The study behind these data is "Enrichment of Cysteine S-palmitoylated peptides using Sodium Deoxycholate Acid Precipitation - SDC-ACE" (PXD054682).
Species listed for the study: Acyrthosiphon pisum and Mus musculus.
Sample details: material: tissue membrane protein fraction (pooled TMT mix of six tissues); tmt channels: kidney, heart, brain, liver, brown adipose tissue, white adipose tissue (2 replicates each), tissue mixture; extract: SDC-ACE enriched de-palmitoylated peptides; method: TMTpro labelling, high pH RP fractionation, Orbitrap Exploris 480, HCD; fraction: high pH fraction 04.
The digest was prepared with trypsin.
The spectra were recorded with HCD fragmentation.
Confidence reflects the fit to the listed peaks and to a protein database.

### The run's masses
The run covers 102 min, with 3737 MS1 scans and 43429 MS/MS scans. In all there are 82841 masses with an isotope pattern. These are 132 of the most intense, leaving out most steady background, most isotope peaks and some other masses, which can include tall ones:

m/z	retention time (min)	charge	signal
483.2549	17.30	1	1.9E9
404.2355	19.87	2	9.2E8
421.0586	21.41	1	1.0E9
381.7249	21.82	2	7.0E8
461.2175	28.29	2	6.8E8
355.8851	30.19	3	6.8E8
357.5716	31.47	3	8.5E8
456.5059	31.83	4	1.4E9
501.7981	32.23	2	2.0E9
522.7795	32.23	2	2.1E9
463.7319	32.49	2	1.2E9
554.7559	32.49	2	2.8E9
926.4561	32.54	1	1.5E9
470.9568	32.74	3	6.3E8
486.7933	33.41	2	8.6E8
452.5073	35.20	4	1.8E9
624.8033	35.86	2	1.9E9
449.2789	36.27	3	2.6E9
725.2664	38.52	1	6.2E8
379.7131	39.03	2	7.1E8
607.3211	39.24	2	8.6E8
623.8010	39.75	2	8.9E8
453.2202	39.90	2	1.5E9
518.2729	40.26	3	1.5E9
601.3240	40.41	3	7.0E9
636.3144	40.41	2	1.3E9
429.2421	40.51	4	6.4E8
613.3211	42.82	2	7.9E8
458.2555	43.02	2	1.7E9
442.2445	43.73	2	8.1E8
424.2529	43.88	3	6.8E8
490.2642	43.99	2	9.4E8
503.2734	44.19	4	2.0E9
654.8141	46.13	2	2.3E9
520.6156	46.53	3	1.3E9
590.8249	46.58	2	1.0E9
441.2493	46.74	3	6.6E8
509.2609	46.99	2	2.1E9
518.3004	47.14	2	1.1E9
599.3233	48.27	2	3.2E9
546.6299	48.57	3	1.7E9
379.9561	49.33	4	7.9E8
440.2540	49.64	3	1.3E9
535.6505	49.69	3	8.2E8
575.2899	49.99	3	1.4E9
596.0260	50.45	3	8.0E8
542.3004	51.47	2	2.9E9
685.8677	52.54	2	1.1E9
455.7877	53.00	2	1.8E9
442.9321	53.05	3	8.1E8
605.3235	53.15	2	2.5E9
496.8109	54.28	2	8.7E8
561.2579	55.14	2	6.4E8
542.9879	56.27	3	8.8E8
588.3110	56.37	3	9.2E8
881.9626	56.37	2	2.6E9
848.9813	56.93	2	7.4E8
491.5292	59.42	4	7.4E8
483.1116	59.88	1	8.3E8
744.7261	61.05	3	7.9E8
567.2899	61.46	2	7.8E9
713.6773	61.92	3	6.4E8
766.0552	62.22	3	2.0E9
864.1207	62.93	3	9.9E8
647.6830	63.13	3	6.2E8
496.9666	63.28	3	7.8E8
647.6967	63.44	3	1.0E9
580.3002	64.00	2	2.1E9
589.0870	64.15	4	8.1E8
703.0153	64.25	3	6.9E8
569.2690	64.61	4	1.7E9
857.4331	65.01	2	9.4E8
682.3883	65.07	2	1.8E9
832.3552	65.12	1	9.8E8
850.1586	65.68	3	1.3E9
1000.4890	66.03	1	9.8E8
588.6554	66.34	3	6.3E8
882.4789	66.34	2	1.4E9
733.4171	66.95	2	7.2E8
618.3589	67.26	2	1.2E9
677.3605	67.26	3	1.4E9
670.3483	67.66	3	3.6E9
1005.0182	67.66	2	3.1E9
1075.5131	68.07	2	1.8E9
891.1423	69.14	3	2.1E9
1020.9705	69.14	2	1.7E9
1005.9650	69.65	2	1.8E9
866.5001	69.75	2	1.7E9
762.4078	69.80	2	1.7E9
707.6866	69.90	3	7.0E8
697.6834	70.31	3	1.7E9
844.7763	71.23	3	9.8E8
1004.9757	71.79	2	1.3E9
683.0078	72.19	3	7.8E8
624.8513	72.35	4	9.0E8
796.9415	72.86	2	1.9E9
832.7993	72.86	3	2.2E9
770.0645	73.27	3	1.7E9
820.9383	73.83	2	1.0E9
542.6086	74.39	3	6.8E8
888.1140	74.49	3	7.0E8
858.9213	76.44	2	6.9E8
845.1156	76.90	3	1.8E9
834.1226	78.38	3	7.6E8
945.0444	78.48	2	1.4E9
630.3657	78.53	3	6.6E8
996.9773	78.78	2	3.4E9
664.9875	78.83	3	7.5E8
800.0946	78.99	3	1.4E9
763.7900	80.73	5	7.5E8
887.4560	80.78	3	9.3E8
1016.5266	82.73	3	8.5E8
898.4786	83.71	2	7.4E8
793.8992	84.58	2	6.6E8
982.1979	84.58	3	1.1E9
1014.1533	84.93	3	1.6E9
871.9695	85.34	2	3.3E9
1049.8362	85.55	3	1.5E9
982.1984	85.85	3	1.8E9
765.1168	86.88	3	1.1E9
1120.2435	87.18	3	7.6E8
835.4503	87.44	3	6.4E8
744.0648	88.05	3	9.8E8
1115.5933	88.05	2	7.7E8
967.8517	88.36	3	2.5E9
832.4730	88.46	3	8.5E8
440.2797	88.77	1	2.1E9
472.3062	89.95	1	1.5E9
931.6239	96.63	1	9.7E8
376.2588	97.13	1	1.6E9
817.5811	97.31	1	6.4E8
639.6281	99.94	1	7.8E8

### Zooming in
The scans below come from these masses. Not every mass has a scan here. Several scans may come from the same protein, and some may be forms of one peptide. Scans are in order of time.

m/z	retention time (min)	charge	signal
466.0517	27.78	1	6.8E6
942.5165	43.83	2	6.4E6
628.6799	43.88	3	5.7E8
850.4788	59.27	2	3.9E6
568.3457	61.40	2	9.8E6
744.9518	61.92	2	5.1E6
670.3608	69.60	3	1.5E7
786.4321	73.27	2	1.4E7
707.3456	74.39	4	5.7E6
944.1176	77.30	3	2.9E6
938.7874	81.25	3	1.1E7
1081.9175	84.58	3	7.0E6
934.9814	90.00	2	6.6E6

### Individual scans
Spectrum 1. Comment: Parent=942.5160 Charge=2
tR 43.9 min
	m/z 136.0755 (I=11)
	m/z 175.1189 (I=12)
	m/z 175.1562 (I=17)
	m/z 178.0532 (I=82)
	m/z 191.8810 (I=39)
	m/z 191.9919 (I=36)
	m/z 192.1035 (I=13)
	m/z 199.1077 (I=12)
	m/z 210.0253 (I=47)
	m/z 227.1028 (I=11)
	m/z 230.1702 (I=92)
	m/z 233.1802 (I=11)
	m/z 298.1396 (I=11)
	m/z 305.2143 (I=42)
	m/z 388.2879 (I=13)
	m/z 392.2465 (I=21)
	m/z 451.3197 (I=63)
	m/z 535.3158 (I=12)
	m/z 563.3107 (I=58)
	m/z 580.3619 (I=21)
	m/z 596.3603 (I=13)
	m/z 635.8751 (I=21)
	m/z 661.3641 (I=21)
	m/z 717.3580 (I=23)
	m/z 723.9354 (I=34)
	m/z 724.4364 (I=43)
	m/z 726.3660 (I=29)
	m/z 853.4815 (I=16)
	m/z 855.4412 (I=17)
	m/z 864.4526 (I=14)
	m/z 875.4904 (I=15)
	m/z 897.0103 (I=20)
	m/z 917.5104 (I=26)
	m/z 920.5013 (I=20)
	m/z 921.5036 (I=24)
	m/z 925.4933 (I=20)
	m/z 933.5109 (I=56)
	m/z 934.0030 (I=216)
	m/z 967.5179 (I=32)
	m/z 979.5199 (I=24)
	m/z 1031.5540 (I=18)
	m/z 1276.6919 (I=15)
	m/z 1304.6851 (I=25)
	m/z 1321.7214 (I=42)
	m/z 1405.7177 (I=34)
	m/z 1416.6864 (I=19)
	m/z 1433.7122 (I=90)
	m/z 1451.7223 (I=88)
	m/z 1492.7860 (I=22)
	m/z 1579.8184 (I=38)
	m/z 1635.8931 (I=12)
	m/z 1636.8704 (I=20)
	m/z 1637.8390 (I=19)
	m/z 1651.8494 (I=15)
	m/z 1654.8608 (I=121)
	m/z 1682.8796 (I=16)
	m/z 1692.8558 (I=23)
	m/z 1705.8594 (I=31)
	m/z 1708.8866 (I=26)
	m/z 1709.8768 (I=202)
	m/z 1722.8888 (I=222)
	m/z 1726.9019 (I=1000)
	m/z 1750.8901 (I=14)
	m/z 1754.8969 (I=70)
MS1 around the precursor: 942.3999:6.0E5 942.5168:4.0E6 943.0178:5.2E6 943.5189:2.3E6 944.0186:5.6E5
Candidate peptides:
1. [TMTpro]-SGNPTRNC[Carbamidomethyl]LEK[TMTpro], confident
Source protein: Cystathionine gamma-lyase (Cth, Q8VCN5)
Annotation: y1 at 451.32 | y2 at 580.36 | y4 at 853.48 | y5 at 967.52 | y8 at 1321.72 | y8(2+) at 661.36 | y10 at 1492.79 | b1 at 392.25 | b3 at 563.31 | b6 at 917.51 | b7 at 1031.55 | b10 at 1433.71 | b10(2+) at 717.36 | b10-NH3 at 1416.69 | a3 at 535.32 | a10 at 1405.72 | precursor-H2O(2+) at 933.51 | precursor-NH3(2+) at 934.00 | intact tag at 305.21

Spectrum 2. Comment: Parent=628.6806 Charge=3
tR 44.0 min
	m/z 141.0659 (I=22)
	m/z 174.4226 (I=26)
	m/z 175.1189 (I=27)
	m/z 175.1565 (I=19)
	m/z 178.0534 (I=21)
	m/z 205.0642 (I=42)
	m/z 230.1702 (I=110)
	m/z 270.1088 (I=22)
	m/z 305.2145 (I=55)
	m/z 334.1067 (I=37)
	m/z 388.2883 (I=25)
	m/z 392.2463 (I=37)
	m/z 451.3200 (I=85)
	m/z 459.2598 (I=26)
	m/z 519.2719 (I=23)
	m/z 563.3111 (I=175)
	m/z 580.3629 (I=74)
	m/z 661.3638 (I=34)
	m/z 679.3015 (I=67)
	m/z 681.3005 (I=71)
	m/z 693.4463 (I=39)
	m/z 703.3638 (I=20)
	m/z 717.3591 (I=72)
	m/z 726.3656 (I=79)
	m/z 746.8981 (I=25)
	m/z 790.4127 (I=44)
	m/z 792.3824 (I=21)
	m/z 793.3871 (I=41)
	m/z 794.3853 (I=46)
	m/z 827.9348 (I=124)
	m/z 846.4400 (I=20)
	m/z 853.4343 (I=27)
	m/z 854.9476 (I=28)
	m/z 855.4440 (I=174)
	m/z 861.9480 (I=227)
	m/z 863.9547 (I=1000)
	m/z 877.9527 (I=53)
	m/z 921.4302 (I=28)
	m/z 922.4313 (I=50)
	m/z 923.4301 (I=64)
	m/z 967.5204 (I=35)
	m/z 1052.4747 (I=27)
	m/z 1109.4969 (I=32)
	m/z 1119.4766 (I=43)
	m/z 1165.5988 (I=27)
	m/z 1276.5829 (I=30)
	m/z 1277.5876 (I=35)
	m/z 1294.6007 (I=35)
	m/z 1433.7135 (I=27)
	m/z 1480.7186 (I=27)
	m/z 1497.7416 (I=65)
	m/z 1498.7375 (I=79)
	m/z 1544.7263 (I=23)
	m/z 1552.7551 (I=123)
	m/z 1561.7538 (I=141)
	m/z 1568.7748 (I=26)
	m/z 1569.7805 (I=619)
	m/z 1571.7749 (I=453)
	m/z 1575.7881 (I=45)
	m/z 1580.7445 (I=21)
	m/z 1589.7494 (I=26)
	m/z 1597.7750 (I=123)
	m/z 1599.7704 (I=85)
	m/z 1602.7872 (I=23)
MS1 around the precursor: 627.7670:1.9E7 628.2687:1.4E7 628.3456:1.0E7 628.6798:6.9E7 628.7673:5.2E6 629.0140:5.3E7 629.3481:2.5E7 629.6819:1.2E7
The same neutral mass as scan 1, in a different charge state and at about the same time. Shared peaks include that scan's b1, b3, b10, b10(2+), y1, y2, y5 and y8(2+).
Candidate peptides:
1. [TMTpro]-SGNPTRNC[Carbamidomethyl]LEK[TMTpro], probable
Source protein: Cystathionine gamma-lyase (Cth, Q8VCN5)
Annotation: y1 at 451.32 | y2 at 580.36 | y3 at 693.45 | y5 at 967.52 | y8(2+) at 661.36 | y10(2+) at 746.90 | b1 at 392.25 | b3 at 563.31 | b6(2+) at 459.26 | b10 at 1433.71 | b10(2+) at 717.36 | intact tag at 305.21

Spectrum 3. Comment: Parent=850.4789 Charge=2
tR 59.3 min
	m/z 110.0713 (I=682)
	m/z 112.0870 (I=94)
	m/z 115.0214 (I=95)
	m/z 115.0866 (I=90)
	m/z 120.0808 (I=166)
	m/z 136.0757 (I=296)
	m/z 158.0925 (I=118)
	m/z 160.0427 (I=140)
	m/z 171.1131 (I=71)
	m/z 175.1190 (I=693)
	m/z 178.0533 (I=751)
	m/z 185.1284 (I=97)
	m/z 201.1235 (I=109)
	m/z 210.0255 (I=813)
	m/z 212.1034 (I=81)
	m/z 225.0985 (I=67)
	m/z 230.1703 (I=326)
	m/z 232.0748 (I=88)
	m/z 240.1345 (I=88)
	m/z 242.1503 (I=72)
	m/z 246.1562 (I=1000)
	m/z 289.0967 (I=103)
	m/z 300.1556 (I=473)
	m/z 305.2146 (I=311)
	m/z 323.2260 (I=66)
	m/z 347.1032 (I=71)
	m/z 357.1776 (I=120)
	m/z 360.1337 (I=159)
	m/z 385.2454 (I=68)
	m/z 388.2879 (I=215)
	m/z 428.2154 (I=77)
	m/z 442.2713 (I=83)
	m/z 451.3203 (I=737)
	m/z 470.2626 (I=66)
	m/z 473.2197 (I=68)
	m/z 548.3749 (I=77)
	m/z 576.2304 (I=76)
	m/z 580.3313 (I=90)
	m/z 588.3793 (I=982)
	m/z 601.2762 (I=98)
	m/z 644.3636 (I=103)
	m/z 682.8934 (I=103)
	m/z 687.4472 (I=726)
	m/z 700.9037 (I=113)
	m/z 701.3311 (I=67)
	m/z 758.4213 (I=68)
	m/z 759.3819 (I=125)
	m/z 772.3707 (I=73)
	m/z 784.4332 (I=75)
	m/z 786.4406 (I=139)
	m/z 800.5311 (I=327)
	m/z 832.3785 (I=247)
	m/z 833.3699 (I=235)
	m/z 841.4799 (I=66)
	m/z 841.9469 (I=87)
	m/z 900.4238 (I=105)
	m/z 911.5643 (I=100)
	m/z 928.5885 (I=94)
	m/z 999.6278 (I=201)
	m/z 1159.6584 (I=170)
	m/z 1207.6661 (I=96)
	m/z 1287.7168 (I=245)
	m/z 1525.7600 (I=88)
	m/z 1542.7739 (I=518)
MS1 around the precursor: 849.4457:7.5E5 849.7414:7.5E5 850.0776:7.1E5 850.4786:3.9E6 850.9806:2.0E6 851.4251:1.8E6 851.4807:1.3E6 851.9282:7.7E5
Candidate peptides:
1. LADIGAC[Carbamidomethyl]AQIVHK[TMTpro], confident
Source protein: Cystathionine gamma-lyase (Cth, Q8VCN5)
Annotation: y1 at 451.32 | y2 at 588.38 | y3 at 687.45 | y4 at 800.53 | y5 at 928.59 | y6 at 999.63 | y7 at 1159.66 | y7(2+) at 580.33 | y9 at 1287.72 | y9(2+) at 644.36 | y10(2+) at 700.90 | y11(2+) at 758.42 | b2 at 185.13 | b3 at 300.16 | b5 at 470.26 | b7 at 701.33 | b8 at 772.37 | b9 at 900.42 | y5-NH3 at 911.56 | precursor-H2O(2+) at 841.48 | IGA internal at 242.15 | GAC[Carbamidomethyl] internal at 289.10 | ADIG internal at 357.18 | C[Carbamidomethyl]AQ internal at 360.13 | C[Carbamidomethyl]AQI internal at 473.22 | imm H at 110.07 | intact tag at 305.21

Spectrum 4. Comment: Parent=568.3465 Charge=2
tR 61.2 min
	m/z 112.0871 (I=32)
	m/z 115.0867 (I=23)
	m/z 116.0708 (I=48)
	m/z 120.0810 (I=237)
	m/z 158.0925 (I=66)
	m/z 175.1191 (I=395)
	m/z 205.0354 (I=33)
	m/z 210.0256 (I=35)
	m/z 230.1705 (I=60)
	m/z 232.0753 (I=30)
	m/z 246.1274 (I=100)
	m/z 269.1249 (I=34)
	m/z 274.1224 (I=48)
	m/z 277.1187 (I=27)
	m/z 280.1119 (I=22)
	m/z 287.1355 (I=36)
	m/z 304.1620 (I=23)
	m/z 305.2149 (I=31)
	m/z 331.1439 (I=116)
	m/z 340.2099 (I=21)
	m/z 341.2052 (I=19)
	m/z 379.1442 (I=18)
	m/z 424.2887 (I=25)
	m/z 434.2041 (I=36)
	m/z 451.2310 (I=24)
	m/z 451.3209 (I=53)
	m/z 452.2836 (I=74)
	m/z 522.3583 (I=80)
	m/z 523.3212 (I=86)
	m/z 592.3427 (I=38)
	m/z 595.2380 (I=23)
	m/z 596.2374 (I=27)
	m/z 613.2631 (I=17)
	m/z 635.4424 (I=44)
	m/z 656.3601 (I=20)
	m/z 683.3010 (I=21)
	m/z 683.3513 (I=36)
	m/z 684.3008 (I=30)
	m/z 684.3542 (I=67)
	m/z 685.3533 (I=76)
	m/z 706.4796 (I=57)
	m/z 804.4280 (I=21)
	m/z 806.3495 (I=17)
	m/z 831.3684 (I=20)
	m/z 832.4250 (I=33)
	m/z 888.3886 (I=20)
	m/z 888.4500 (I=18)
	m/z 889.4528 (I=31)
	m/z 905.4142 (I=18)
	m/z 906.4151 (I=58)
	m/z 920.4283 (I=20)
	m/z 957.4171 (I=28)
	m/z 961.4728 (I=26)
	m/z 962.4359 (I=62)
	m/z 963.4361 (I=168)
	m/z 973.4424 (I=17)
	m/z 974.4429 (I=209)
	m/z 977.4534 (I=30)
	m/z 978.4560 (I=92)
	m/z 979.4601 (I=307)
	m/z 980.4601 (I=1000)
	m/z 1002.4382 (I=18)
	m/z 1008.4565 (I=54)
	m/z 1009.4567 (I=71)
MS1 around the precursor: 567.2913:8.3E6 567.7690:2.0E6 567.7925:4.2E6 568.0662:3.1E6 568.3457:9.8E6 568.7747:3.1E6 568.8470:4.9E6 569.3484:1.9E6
Candidate peptides:
1. C[Carbamidomethyl]LGVALAK[TMTpro], probable
Source protein: Enoyl-CoA hydratase domain-containing protein 2, mitochondrial (Echdc2, Q3TLP5)
Annotation: y1 at 451.32 | y2 at 522.36 | y3 at 635.44 | y4 at 706.48 | b2 at 274.12 | b3 at 331.14 | a2 at 246.13 | intact tag at 305.21

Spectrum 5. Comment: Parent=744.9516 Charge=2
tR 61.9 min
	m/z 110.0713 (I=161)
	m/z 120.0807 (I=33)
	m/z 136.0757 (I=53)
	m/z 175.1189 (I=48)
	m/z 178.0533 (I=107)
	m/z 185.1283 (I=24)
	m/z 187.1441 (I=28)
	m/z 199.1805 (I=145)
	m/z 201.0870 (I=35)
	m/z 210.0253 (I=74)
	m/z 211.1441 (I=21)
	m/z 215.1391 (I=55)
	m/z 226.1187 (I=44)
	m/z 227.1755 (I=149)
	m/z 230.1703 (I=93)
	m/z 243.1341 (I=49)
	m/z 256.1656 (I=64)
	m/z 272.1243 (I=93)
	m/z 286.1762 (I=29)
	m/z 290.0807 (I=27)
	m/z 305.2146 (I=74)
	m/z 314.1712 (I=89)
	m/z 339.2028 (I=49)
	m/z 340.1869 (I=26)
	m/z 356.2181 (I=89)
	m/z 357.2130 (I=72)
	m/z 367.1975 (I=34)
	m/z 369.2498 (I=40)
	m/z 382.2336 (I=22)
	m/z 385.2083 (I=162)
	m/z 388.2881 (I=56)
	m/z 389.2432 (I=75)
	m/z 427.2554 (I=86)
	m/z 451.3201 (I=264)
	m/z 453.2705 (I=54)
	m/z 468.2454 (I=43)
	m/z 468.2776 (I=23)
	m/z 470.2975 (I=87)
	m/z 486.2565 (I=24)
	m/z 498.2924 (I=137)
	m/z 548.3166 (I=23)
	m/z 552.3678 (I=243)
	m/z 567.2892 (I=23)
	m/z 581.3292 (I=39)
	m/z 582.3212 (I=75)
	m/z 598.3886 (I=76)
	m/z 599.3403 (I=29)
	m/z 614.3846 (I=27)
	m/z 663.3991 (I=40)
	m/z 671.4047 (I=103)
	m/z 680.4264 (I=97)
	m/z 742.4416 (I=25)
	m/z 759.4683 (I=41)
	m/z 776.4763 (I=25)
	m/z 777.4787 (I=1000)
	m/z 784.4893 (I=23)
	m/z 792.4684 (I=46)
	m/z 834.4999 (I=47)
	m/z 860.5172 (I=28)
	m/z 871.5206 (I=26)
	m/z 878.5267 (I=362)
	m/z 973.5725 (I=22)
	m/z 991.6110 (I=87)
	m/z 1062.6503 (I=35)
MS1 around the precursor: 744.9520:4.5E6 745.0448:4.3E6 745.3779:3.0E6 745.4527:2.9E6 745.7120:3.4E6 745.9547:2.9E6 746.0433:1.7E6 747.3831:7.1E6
Candidate peptides:
1. LLEAAITPQTK[TMTpro], confident
Source protein: Cystathionine gamma-lyase (Cth, Q8VCN5)
Annotation: y1 at 451.32 | y2 at 552.37 | y3 at 680.43 | y4 at 777.48 | y5 at 878.53 | y6 at 991.61 | y7 at 1062.65 | b2 at 227.18 | b3 at 356.22 | b4 at 427.26 | b5 at 498.29 | y3-NH3 at 663.40 | y4-H2O at 759.47 | y5-H2O at 860.52 | a2 at 199.18 | a5 at 470.30 | AI internal at 185.13 | IT-CO internal at 187.14 | EA internal at 201.09 | IT internal at 215.14 | PQ internal at 226.12 | LE internal at 243.13 | AAI internal at 256.17 | EAA internal at 272.12 | AIT internal at 286.18 | LEA internal at 314.17 | AAIT internal at 357.21 | LEAA internal at 385.21 | intact tag at 305.21

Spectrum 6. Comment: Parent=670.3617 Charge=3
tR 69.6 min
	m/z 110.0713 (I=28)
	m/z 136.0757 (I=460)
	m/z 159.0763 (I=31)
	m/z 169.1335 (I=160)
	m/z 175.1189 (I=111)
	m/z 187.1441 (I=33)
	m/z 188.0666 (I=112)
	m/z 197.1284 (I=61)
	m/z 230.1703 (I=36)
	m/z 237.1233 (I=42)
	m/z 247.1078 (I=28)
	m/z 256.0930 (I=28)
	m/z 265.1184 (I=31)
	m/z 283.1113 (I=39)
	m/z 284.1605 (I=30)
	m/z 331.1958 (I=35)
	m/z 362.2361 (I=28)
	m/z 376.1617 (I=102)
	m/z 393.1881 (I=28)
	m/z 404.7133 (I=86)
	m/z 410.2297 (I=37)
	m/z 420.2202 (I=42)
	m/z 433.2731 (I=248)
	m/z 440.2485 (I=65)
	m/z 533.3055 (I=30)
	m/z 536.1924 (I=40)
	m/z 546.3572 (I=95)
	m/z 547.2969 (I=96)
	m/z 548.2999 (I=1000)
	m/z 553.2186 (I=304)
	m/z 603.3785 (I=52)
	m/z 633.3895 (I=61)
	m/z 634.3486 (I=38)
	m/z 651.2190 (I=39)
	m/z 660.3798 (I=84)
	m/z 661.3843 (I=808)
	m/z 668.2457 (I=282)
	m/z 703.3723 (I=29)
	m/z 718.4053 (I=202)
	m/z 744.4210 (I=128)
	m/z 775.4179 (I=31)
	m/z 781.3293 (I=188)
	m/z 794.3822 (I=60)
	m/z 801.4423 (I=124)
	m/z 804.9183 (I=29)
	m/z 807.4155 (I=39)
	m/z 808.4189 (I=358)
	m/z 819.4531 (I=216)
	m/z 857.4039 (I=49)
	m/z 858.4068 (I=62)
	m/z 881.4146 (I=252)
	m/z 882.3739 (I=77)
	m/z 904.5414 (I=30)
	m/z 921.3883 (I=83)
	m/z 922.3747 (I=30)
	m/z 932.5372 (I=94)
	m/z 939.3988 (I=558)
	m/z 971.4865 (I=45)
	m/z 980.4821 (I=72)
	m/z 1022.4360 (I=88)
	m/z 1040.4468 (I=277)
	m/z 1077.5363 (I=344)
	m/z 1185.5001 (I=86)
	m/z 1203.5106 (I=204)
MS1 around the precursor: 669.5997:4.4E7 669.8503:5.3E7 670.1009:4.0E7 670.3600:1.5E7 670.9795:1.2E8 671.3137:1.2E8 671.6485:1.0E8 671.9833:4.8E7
Candidate peptides:
1. [TMTpro]-QIGDTLPVSC[Carbamidomethyl]TISASR, confident
Source protein: CD166 antigen (Alcam, Q61490)
Annotation: y1 at 175.12 | y4 at 420.22 | y5 at 533.31 | y6 at 634.35 | y7 at 794.38 | y8 at 881.41 | y9 at 980.48 | y10 at 1077.54 | b1 at 433.27 | b2 at 546.36 | b3 at 603.38 | b4 at 718.41 | b5 at 819.45 | b6 at 932.54 | b5-H2O at 801.44 | a6 at 904.54 | PVS internal at 284.16

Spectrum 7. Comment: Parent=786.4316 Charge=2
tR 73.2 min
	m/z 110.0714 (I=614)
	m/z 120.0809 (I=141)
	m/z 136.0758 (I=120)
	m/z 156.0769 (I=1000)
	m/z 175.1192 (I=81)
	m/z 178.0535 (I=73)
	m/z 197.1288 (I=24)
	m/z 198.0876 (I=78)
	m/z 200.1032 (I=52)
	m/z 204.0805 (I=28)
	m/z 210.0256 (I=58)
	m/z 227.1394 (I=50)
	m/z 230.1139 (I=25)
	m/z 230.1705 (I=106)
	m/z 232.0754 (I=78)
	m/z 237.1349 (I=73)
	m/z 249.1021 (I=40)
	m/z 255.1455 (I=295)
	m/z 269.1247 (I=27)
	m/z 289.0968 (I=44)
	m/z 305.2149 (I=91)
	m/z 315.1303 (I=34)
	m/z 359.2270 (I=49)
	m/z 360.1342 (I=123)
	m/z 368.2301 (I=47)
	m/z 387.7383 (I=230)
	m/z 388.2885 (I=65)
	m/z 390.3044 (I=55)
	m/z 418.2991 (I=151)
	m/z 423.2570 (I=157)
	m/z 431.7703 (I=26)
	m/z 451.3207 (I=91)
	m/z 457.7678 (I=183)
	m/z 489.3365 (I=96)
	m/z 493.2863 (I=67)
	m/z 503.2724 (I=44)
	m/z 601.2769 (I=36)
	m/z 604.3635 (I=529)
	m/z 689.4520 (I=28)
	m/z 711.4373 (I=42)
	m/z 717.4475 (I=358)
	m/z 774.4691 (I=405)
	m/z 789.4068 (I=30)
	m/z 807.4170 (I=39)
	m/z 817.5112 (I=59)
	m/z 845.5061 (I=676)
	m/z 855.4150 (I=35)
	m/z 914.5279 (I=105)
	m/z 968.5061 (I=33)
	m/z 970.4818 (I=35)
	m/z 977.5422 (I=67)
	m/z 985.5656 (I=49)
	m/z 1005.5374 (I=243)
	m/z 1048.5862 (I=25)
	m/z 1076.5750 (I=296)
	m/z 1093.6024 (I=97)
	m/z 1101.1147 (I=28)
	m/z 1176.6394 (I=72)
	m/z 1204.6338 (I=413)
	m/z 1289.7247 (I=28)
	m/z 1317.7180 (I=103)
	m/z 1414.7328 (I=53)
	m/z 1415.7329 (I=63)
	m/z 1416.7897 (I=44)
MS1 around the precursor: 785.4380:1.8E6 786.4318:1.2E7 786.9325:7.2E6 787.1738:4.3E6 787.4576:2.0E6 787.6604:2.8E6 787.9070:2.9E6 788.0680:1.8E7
Candidate peptides:
1. [TMTpro]-LADIGAC[Carbamidomethyl]AQIVH, confident
Source protein: Cystathionine gamma-lyase (Cth, Q8VCN5)
Annotation: y1 at 156.08 | y2 at 255.15 | y3 at 368.23 | y8 at 855.42 | y9 at 968.51 | b1 at 418.30 | b2 at 489.34 | b3 at 604.36 | b4 at 717.45 | b5 at 774.47 | b6 at 845.51 | b7 at 1005.54 | b8 at 1076.58 | b9 at 1204.63 | b10 at 1317.72 | b11 at 1416.79 | y2-H2O at 237.13 | a1 at 390.30 | a4 at 689.45 | a6 at 817.51 | a7 at 977.54 | a8 at 1048.59 | a9 at 1176.64 | a10 at 1289.72 | AQ internal at 200.10 | AC[Carbamidomethyl]-CO internal at 204.08 | AC[Carbamidomethyl] internal at 232.08 | GAC[Carbamidomethyl] internal at 289.10 | C[Carbamidomethyl]AQ internal at 360.13 | imm H at 110.07 | intact tag at 305.21

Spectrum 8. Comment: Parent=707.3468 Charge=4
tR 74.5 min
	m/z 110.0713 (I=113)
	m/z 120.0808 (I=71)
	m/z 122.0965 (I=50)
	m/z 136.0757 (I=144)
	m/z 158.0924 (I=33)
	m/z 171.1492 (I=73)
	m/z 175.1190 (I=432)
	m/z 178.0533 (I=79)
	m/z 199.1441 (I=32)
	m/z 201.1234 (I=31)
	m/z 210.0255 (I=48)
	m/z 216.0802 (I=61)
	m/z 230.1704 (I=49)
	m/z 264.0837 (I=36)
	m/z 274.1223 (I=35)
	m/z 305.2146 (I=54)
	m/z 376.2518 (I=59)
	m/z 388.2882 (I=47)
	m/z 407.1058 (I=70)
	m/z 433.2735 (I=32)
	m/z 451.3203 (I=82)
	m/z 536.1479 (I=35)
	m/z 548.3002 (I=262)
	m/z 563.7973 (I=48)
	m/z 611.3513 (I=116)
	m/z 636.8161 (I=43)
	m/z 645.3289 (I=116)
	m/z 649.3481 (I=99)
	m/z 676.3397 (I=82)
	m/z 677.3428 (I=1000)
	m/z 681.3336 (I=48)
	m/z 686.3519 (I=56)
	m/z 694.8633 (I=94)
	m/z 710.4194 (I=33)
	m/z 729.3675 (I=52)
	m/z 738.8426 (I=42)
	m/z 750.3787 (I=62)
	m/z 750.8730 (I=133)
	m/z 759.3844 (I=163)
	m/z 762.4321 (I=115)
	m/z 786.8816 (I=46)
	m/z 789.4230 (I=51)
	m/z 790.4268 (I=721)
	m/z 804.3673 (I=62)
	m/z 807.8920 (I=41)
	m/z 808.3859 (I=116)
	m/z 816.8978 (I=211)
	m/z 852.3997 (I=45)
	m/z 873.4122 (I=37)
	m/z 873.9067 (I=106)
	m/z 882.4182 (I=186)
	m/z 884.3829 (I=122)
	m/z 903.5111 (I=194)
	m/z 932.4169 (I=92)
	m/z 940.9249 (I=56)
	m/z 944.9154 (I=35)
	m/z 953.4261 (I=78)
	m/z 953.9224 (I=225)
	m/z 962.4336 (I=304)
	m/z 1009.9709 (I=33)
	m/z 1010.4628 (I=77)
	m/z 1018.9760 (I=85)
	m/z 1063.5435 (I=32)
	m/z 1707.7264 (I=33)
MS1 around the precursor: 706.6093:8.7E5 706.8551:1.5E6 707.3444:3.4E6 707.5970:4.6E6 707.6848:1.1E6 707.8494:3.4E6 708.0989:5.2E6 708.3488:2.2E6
Candidate peptides:
1. [TMTpro]-AGDEIIC[Carbamidomethyl]MDEVYGGTNRYFRR, confident
Source protein: Cystathionine gamma-lyase (Cth, Q8VCN5)
Annotation: y1 at 175.12 | y9(2+) at 563.80 | y10(2+) at 645.33 | y11(2+) at 694.86 | y12(2+) at 759.38 | y13(2+) at 816.90 | y14(2+) at 882.42 | y15(2+) at 962.43 | y16(2+) at 1018.98 | b1 at 376.25 | b2 at 433.27 | b3 at 548.30 | b4 at 677.34 | b5 at 790.43 | b6 at 903.51 | b7 at 1063.54 | y1-NH3 at 158.09 | y10-NH3(2+) at 636.82 | y11-NH3(2+) at 686.35 | y12-H2O(2+) at 750.38 | y12-NH3(2+) at 750.87 | y13-H2O(2+) at 807.89 | y13-NH3(2+) at 808.39 | y14-H2O(2+) at 873.41 | y14-NH3(2+) at 873.91 | y15-H2O(2+) at 953.43 | y15-NH3(2+) at 953.92 | y16-H2O(2+) at 1009.97 | y16-NH3(2+) at 1010.46 | a4 at 649.35 | a5 at 762.43 | IC[Carbamidomethyl] internal at 274.12 | C[Carbamidomethyl]MD internal at 407.11 | C[Carbamidomethyl]MDE internal at 536.15 | imm F at 120.08 | imm Y at 136.08 | intact tag at 305.21

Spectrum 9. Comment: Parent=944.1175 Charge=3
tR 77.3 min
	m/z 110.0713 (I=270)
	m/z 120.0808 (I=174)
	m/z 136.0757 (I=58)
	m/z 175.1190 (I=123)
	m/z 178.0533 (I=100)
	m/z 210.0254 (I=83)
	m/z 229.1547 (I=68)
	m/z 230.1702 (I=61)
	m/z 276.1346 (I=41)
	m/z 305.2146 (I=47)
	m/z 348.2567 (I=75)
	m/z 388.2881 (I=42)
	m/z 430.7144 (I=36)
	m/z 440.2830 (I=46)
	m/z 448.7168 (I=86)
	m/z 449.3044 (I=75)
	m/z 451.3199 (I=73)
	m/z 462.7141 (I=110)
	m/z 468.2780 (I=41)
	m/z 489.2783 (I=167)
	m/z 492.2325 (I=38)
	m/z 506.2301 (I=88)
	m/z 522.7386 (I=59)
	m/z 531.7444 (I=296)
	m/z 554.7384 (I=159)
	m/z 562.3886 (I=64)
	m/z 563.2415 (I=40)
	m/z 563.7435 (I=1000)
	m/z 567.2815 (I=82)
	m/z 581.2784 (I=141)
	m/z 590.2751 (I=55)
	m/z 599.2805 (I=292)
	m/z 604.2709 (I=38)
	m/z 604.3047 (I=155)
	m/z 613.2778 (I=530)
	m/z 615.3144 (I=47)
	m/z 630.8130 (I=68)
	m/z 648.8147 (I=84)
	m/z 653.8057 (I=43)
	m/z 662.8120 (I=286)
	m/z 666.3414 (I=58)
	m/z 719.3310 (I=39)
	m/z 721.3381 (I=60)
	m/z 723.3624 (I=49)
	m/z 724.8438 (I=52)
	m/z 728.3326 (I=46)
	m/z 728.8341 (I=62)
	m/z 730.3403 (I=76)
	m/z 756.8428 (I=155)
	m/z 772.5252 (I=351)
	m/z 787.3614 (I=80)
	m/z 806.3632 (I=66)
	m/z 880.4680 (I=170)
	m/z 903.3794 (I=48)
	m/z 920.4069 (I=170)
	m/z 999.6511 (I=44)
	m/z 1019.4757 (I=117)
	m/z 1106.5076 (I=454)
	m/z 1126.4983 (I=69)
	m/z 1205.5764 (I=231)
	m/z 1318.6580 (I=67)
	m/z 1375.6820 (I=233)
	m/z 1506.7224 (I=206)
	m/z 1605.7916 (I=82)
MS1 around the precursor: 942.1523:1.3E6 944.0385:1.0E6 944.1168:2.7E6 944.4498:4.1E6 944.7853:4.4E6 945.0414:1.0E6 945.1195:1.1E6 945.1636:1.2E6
Candidate peptides:
1. [TMTpro]-YM[Oxidation]N[Deamidated]GHSDVVMGLVSVNSDDLNSR, confident
Source protein: Cystathionine gamma-lyase (Cth, Q8VCN5)
Annotation: y1 at 175.12 | y4 at 489.28 | y5 at 604.30 | y6 at 719.33 | y7 at 806.36 | y8 at 920.41 | y9 at 1019.48 | y10 at 1106.51 | y11 at 1205.58 | y12 at 1318.66 | y13 at 1375.68 | y14 at 1506.72 | y15 at 1605.79 | b1 at 468.28 | b2 at 615.31 | b3 at 730.34 | b4 at 787.36 | b5(2+) at 462.71 | b6(2+) at 506.23 | b7(2+) at 563.74 | b8(2+) at 613.28 | b9(2+) at 662.81 | b10(2+) at 728.33 | b11(2+) at 756.84 | y8-NH3 at 903.38 | b3-CH4SO at 666.34 | b4-CH4SO at 723.36 | b7-H2O(2+) at 554.74 | b8-H2O(2+) at 604.27 | b9-H2O(2+) at 653.81 | a1 at 440.28 | imm H at 110.07 | imm Y at 136.08 | intact tag at 305.21 | b10(2+)+i at 728.83

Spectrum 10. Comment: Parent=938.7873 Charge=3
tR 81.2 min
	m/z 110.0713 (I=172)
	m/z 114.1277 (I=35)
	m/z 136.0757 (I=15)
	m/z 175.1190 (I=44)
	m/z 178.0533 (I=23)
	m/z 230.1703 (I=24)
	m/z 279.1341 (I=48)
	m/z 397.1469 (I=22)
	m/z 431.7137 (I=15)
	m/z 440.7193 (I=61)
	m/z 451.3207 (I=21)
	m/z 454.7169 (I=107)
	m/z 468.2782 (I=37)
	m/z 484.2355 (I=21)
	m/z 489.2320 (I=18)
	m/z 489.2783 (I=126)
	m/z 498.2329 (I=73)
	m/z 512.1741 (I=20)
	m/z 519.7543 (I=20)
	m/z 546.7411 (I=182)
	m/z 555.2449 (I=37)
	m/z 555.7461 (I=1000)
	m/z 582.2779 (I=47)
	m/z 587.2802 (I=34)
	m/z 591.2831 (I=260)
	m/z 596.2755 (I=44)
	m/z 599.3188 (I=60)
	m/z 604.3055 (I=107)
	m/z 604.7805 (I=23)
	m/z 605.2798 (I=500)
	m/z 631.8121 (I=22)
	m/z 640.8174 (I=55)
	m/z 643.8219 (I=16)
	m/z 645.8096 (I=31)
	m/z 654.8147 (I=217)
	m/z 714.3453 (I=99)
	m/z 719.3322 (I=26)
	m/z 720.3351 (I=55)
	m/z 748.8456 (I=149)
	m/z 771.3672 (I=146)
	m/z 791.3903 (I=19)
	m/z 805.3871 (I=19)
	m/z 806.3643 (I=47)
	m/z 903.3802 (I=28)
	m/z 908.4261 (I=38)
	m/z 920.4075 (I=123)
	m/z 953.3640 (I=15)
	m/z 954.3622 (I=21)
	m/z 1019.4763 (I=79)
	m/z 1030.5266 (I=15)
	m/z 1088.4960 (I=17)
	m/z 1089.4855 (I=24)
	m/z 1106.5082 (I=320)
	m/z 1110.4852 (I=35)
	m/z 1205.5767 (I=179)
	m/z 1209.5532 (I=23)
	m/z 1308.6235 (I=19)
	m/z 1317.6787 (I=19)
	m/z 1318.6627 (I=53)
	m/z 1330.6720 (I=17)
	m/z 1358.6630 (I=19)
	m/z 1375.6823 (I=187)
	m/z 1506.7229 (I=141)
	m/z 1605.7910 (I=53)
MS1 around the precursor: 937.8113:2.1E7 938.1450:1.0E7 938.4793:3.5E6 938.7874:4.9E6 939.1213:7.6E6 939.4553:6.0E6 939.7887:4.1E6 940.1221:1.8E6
Relative to scan 9, the neutral mass is about 15.99 Da lighter. The peaks in common include scan 9's y8, y9, y10, y11, y12, y13, y14 and y15. Shifted by that mass, divided by the ion's charge: that scan's b2 to 599.32, b3 to 714.35, b4 to 771.37, b5(2+) to 454.72, b6(2+) to 498.23.
Candidate peptides:
1. [TMTpro]-YMN[Deamidated]GHSDVVMGLVSVNSDDLNSR, confident
Source protein: Cystathionine gamma-lyase (Cth, Q8VCN5)
Annotation: y1 at 175.12 | y4 at 489.28 | y5 at 604.31 | y6 at 719.33 | y7 at 806.36 | y8 at 920.41 | y9 at 1019.48 | y10 at 1106.51 | y11 at 1205.58 | y12 at 1318.66 | y13 at 1375.68 | y14 at 1506.72 | y15 at 1605.79 | b1 at 468.28 | b2 at 599.32 | b3 at 714.35 | b4 at 771.37 | b5 at 908.43 | b5(2+) at 454.72 | b6(2+) at 498.23 | b7 at 1110.49 | b7(2+) at 555.75 | b8 at 1209.55 | b8(2+) at 605.28 | b9 at 1308.62 | b9(2+) at 654.81 | b10(2+) at 720.34 | b11(2+) at 748.85 | b12(2+) at 805.39 | y5-NH3 at 587.28 | y8-NH3 at 903.38 | y10-H2O at 1088.50 | y10-NH3 at 1089.49 | y13-NH3 at 1358.66 | b6-H2O(2+) at 489.23 | b7-H2O(2+) at 546.74 | b8-H2O(2+) at 596.28 | b9-H2O(2+) at 645.81 | N[Deamidated]GHS internal at 397.15 | imm H at 110.07 | imm Y at 136.08

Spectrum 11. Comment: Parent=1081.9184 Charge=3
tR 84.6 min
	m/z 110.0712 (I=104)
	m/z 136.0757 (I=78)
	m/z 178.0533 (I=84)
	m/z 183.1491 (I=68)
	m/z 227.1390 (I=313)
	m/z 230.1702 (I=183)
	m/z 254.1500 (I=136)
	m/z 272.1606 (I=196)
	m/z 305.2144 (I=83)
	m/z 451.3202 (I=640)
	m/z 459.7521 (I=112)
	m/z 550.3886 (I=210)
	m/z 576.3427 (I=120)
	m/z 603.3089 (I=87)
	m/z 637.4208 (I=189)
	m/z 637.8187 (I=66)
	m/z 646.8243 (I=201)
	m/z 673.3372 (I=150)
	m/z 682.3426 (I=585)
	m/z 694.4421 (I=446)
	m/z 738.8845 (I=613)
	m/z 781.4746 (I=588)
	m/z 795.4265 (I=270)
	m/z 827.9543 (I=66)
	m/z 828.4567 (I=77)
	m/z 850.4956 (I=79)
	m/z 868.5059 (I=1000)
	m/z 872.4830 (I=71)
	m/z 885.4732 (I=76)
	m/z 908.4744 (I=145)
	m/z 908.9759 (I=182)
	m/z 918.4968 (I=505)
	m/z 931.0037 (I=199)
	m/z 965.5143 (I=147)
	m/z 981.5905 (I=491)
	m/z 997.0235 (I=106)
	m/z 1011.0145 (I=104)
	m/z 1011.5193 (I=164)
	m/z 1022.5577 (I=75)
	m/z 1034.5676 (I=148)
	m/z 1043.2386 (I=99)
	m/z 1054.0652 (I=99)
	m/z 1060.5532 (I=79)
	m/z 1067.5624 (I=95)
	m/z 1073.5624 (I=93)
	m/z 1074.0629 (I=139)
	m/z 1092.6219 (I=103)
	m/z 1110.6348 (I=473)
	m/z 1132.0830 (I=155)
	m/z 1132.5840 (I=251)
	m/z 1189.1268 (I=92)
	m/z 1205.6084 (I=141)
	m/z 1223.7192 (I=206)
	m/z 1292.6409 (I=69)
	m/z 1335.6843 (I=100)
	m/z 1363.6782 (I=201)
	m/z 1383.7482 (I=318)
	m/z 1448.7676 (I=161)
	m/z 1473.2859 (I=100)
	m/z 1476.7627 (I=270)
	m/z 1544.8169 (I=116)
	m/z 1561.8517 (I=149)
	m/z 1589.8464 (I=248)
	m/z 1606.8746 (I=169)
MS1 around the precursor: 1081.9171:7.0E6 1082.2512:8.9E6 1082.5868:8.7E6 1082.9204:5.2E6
Candidate peptides: unidentified

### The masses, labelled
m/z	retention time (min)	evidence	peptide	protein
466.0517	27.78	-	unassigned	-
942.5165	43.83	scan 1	[TMTpro]-SGNPTRNC[Carbamidomethyl]LEK[TMTpro]	Cth
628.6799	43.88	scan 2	[TMTpro]-SGNPTRNC[Carbamidomethyl]LEK[TMTpro]	Cth
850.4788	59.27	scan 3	LADIGAC[Carbamidomethyl]AQIVHK[TMTpro]	Cth
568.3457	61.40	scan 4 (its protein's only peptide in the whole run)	C[Carbamidomethyl]LGVALAK[TMTpro]	Echdc2 (rests on one peptide)
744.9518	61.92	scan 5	LLEAAITPQTK[TMTpro]	Cth
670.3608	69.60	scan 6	[TMTpro]-QIGDTLPVSC[Carbamidomethyl]TISASR	Alcam
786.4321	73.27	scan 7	[TMTpro]-LADIGAC[Carbamidomethyl]AQIVH	Cth
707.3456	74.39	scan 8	[TMTpro]-AGDEIIC[Carbamidomethyl]MDEVYGGTNRYFRR	Cth
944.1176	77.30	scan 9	[TMTpro]-YM[Oxidation]N[Deamidated]GHSDVVMGLVSVNSDDLNSR	Cth
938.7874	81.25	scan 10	[TMTpro]-YMN[Deamidated]GHSDVVMGLVSVNSDDLNSR	Cth
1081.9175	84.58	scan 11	unassigned	-
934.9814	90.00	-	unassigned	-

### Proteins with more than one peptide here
- Scans 1, 2, 3, 5, 7, 8, 9 and 10: 6 peptides of Cystathionine gamma-lyase (Cth, Q8VCN5). These scans cover residues 62-72, 102-122, 141-151, 165-177 and 212-234 of its 398 residues.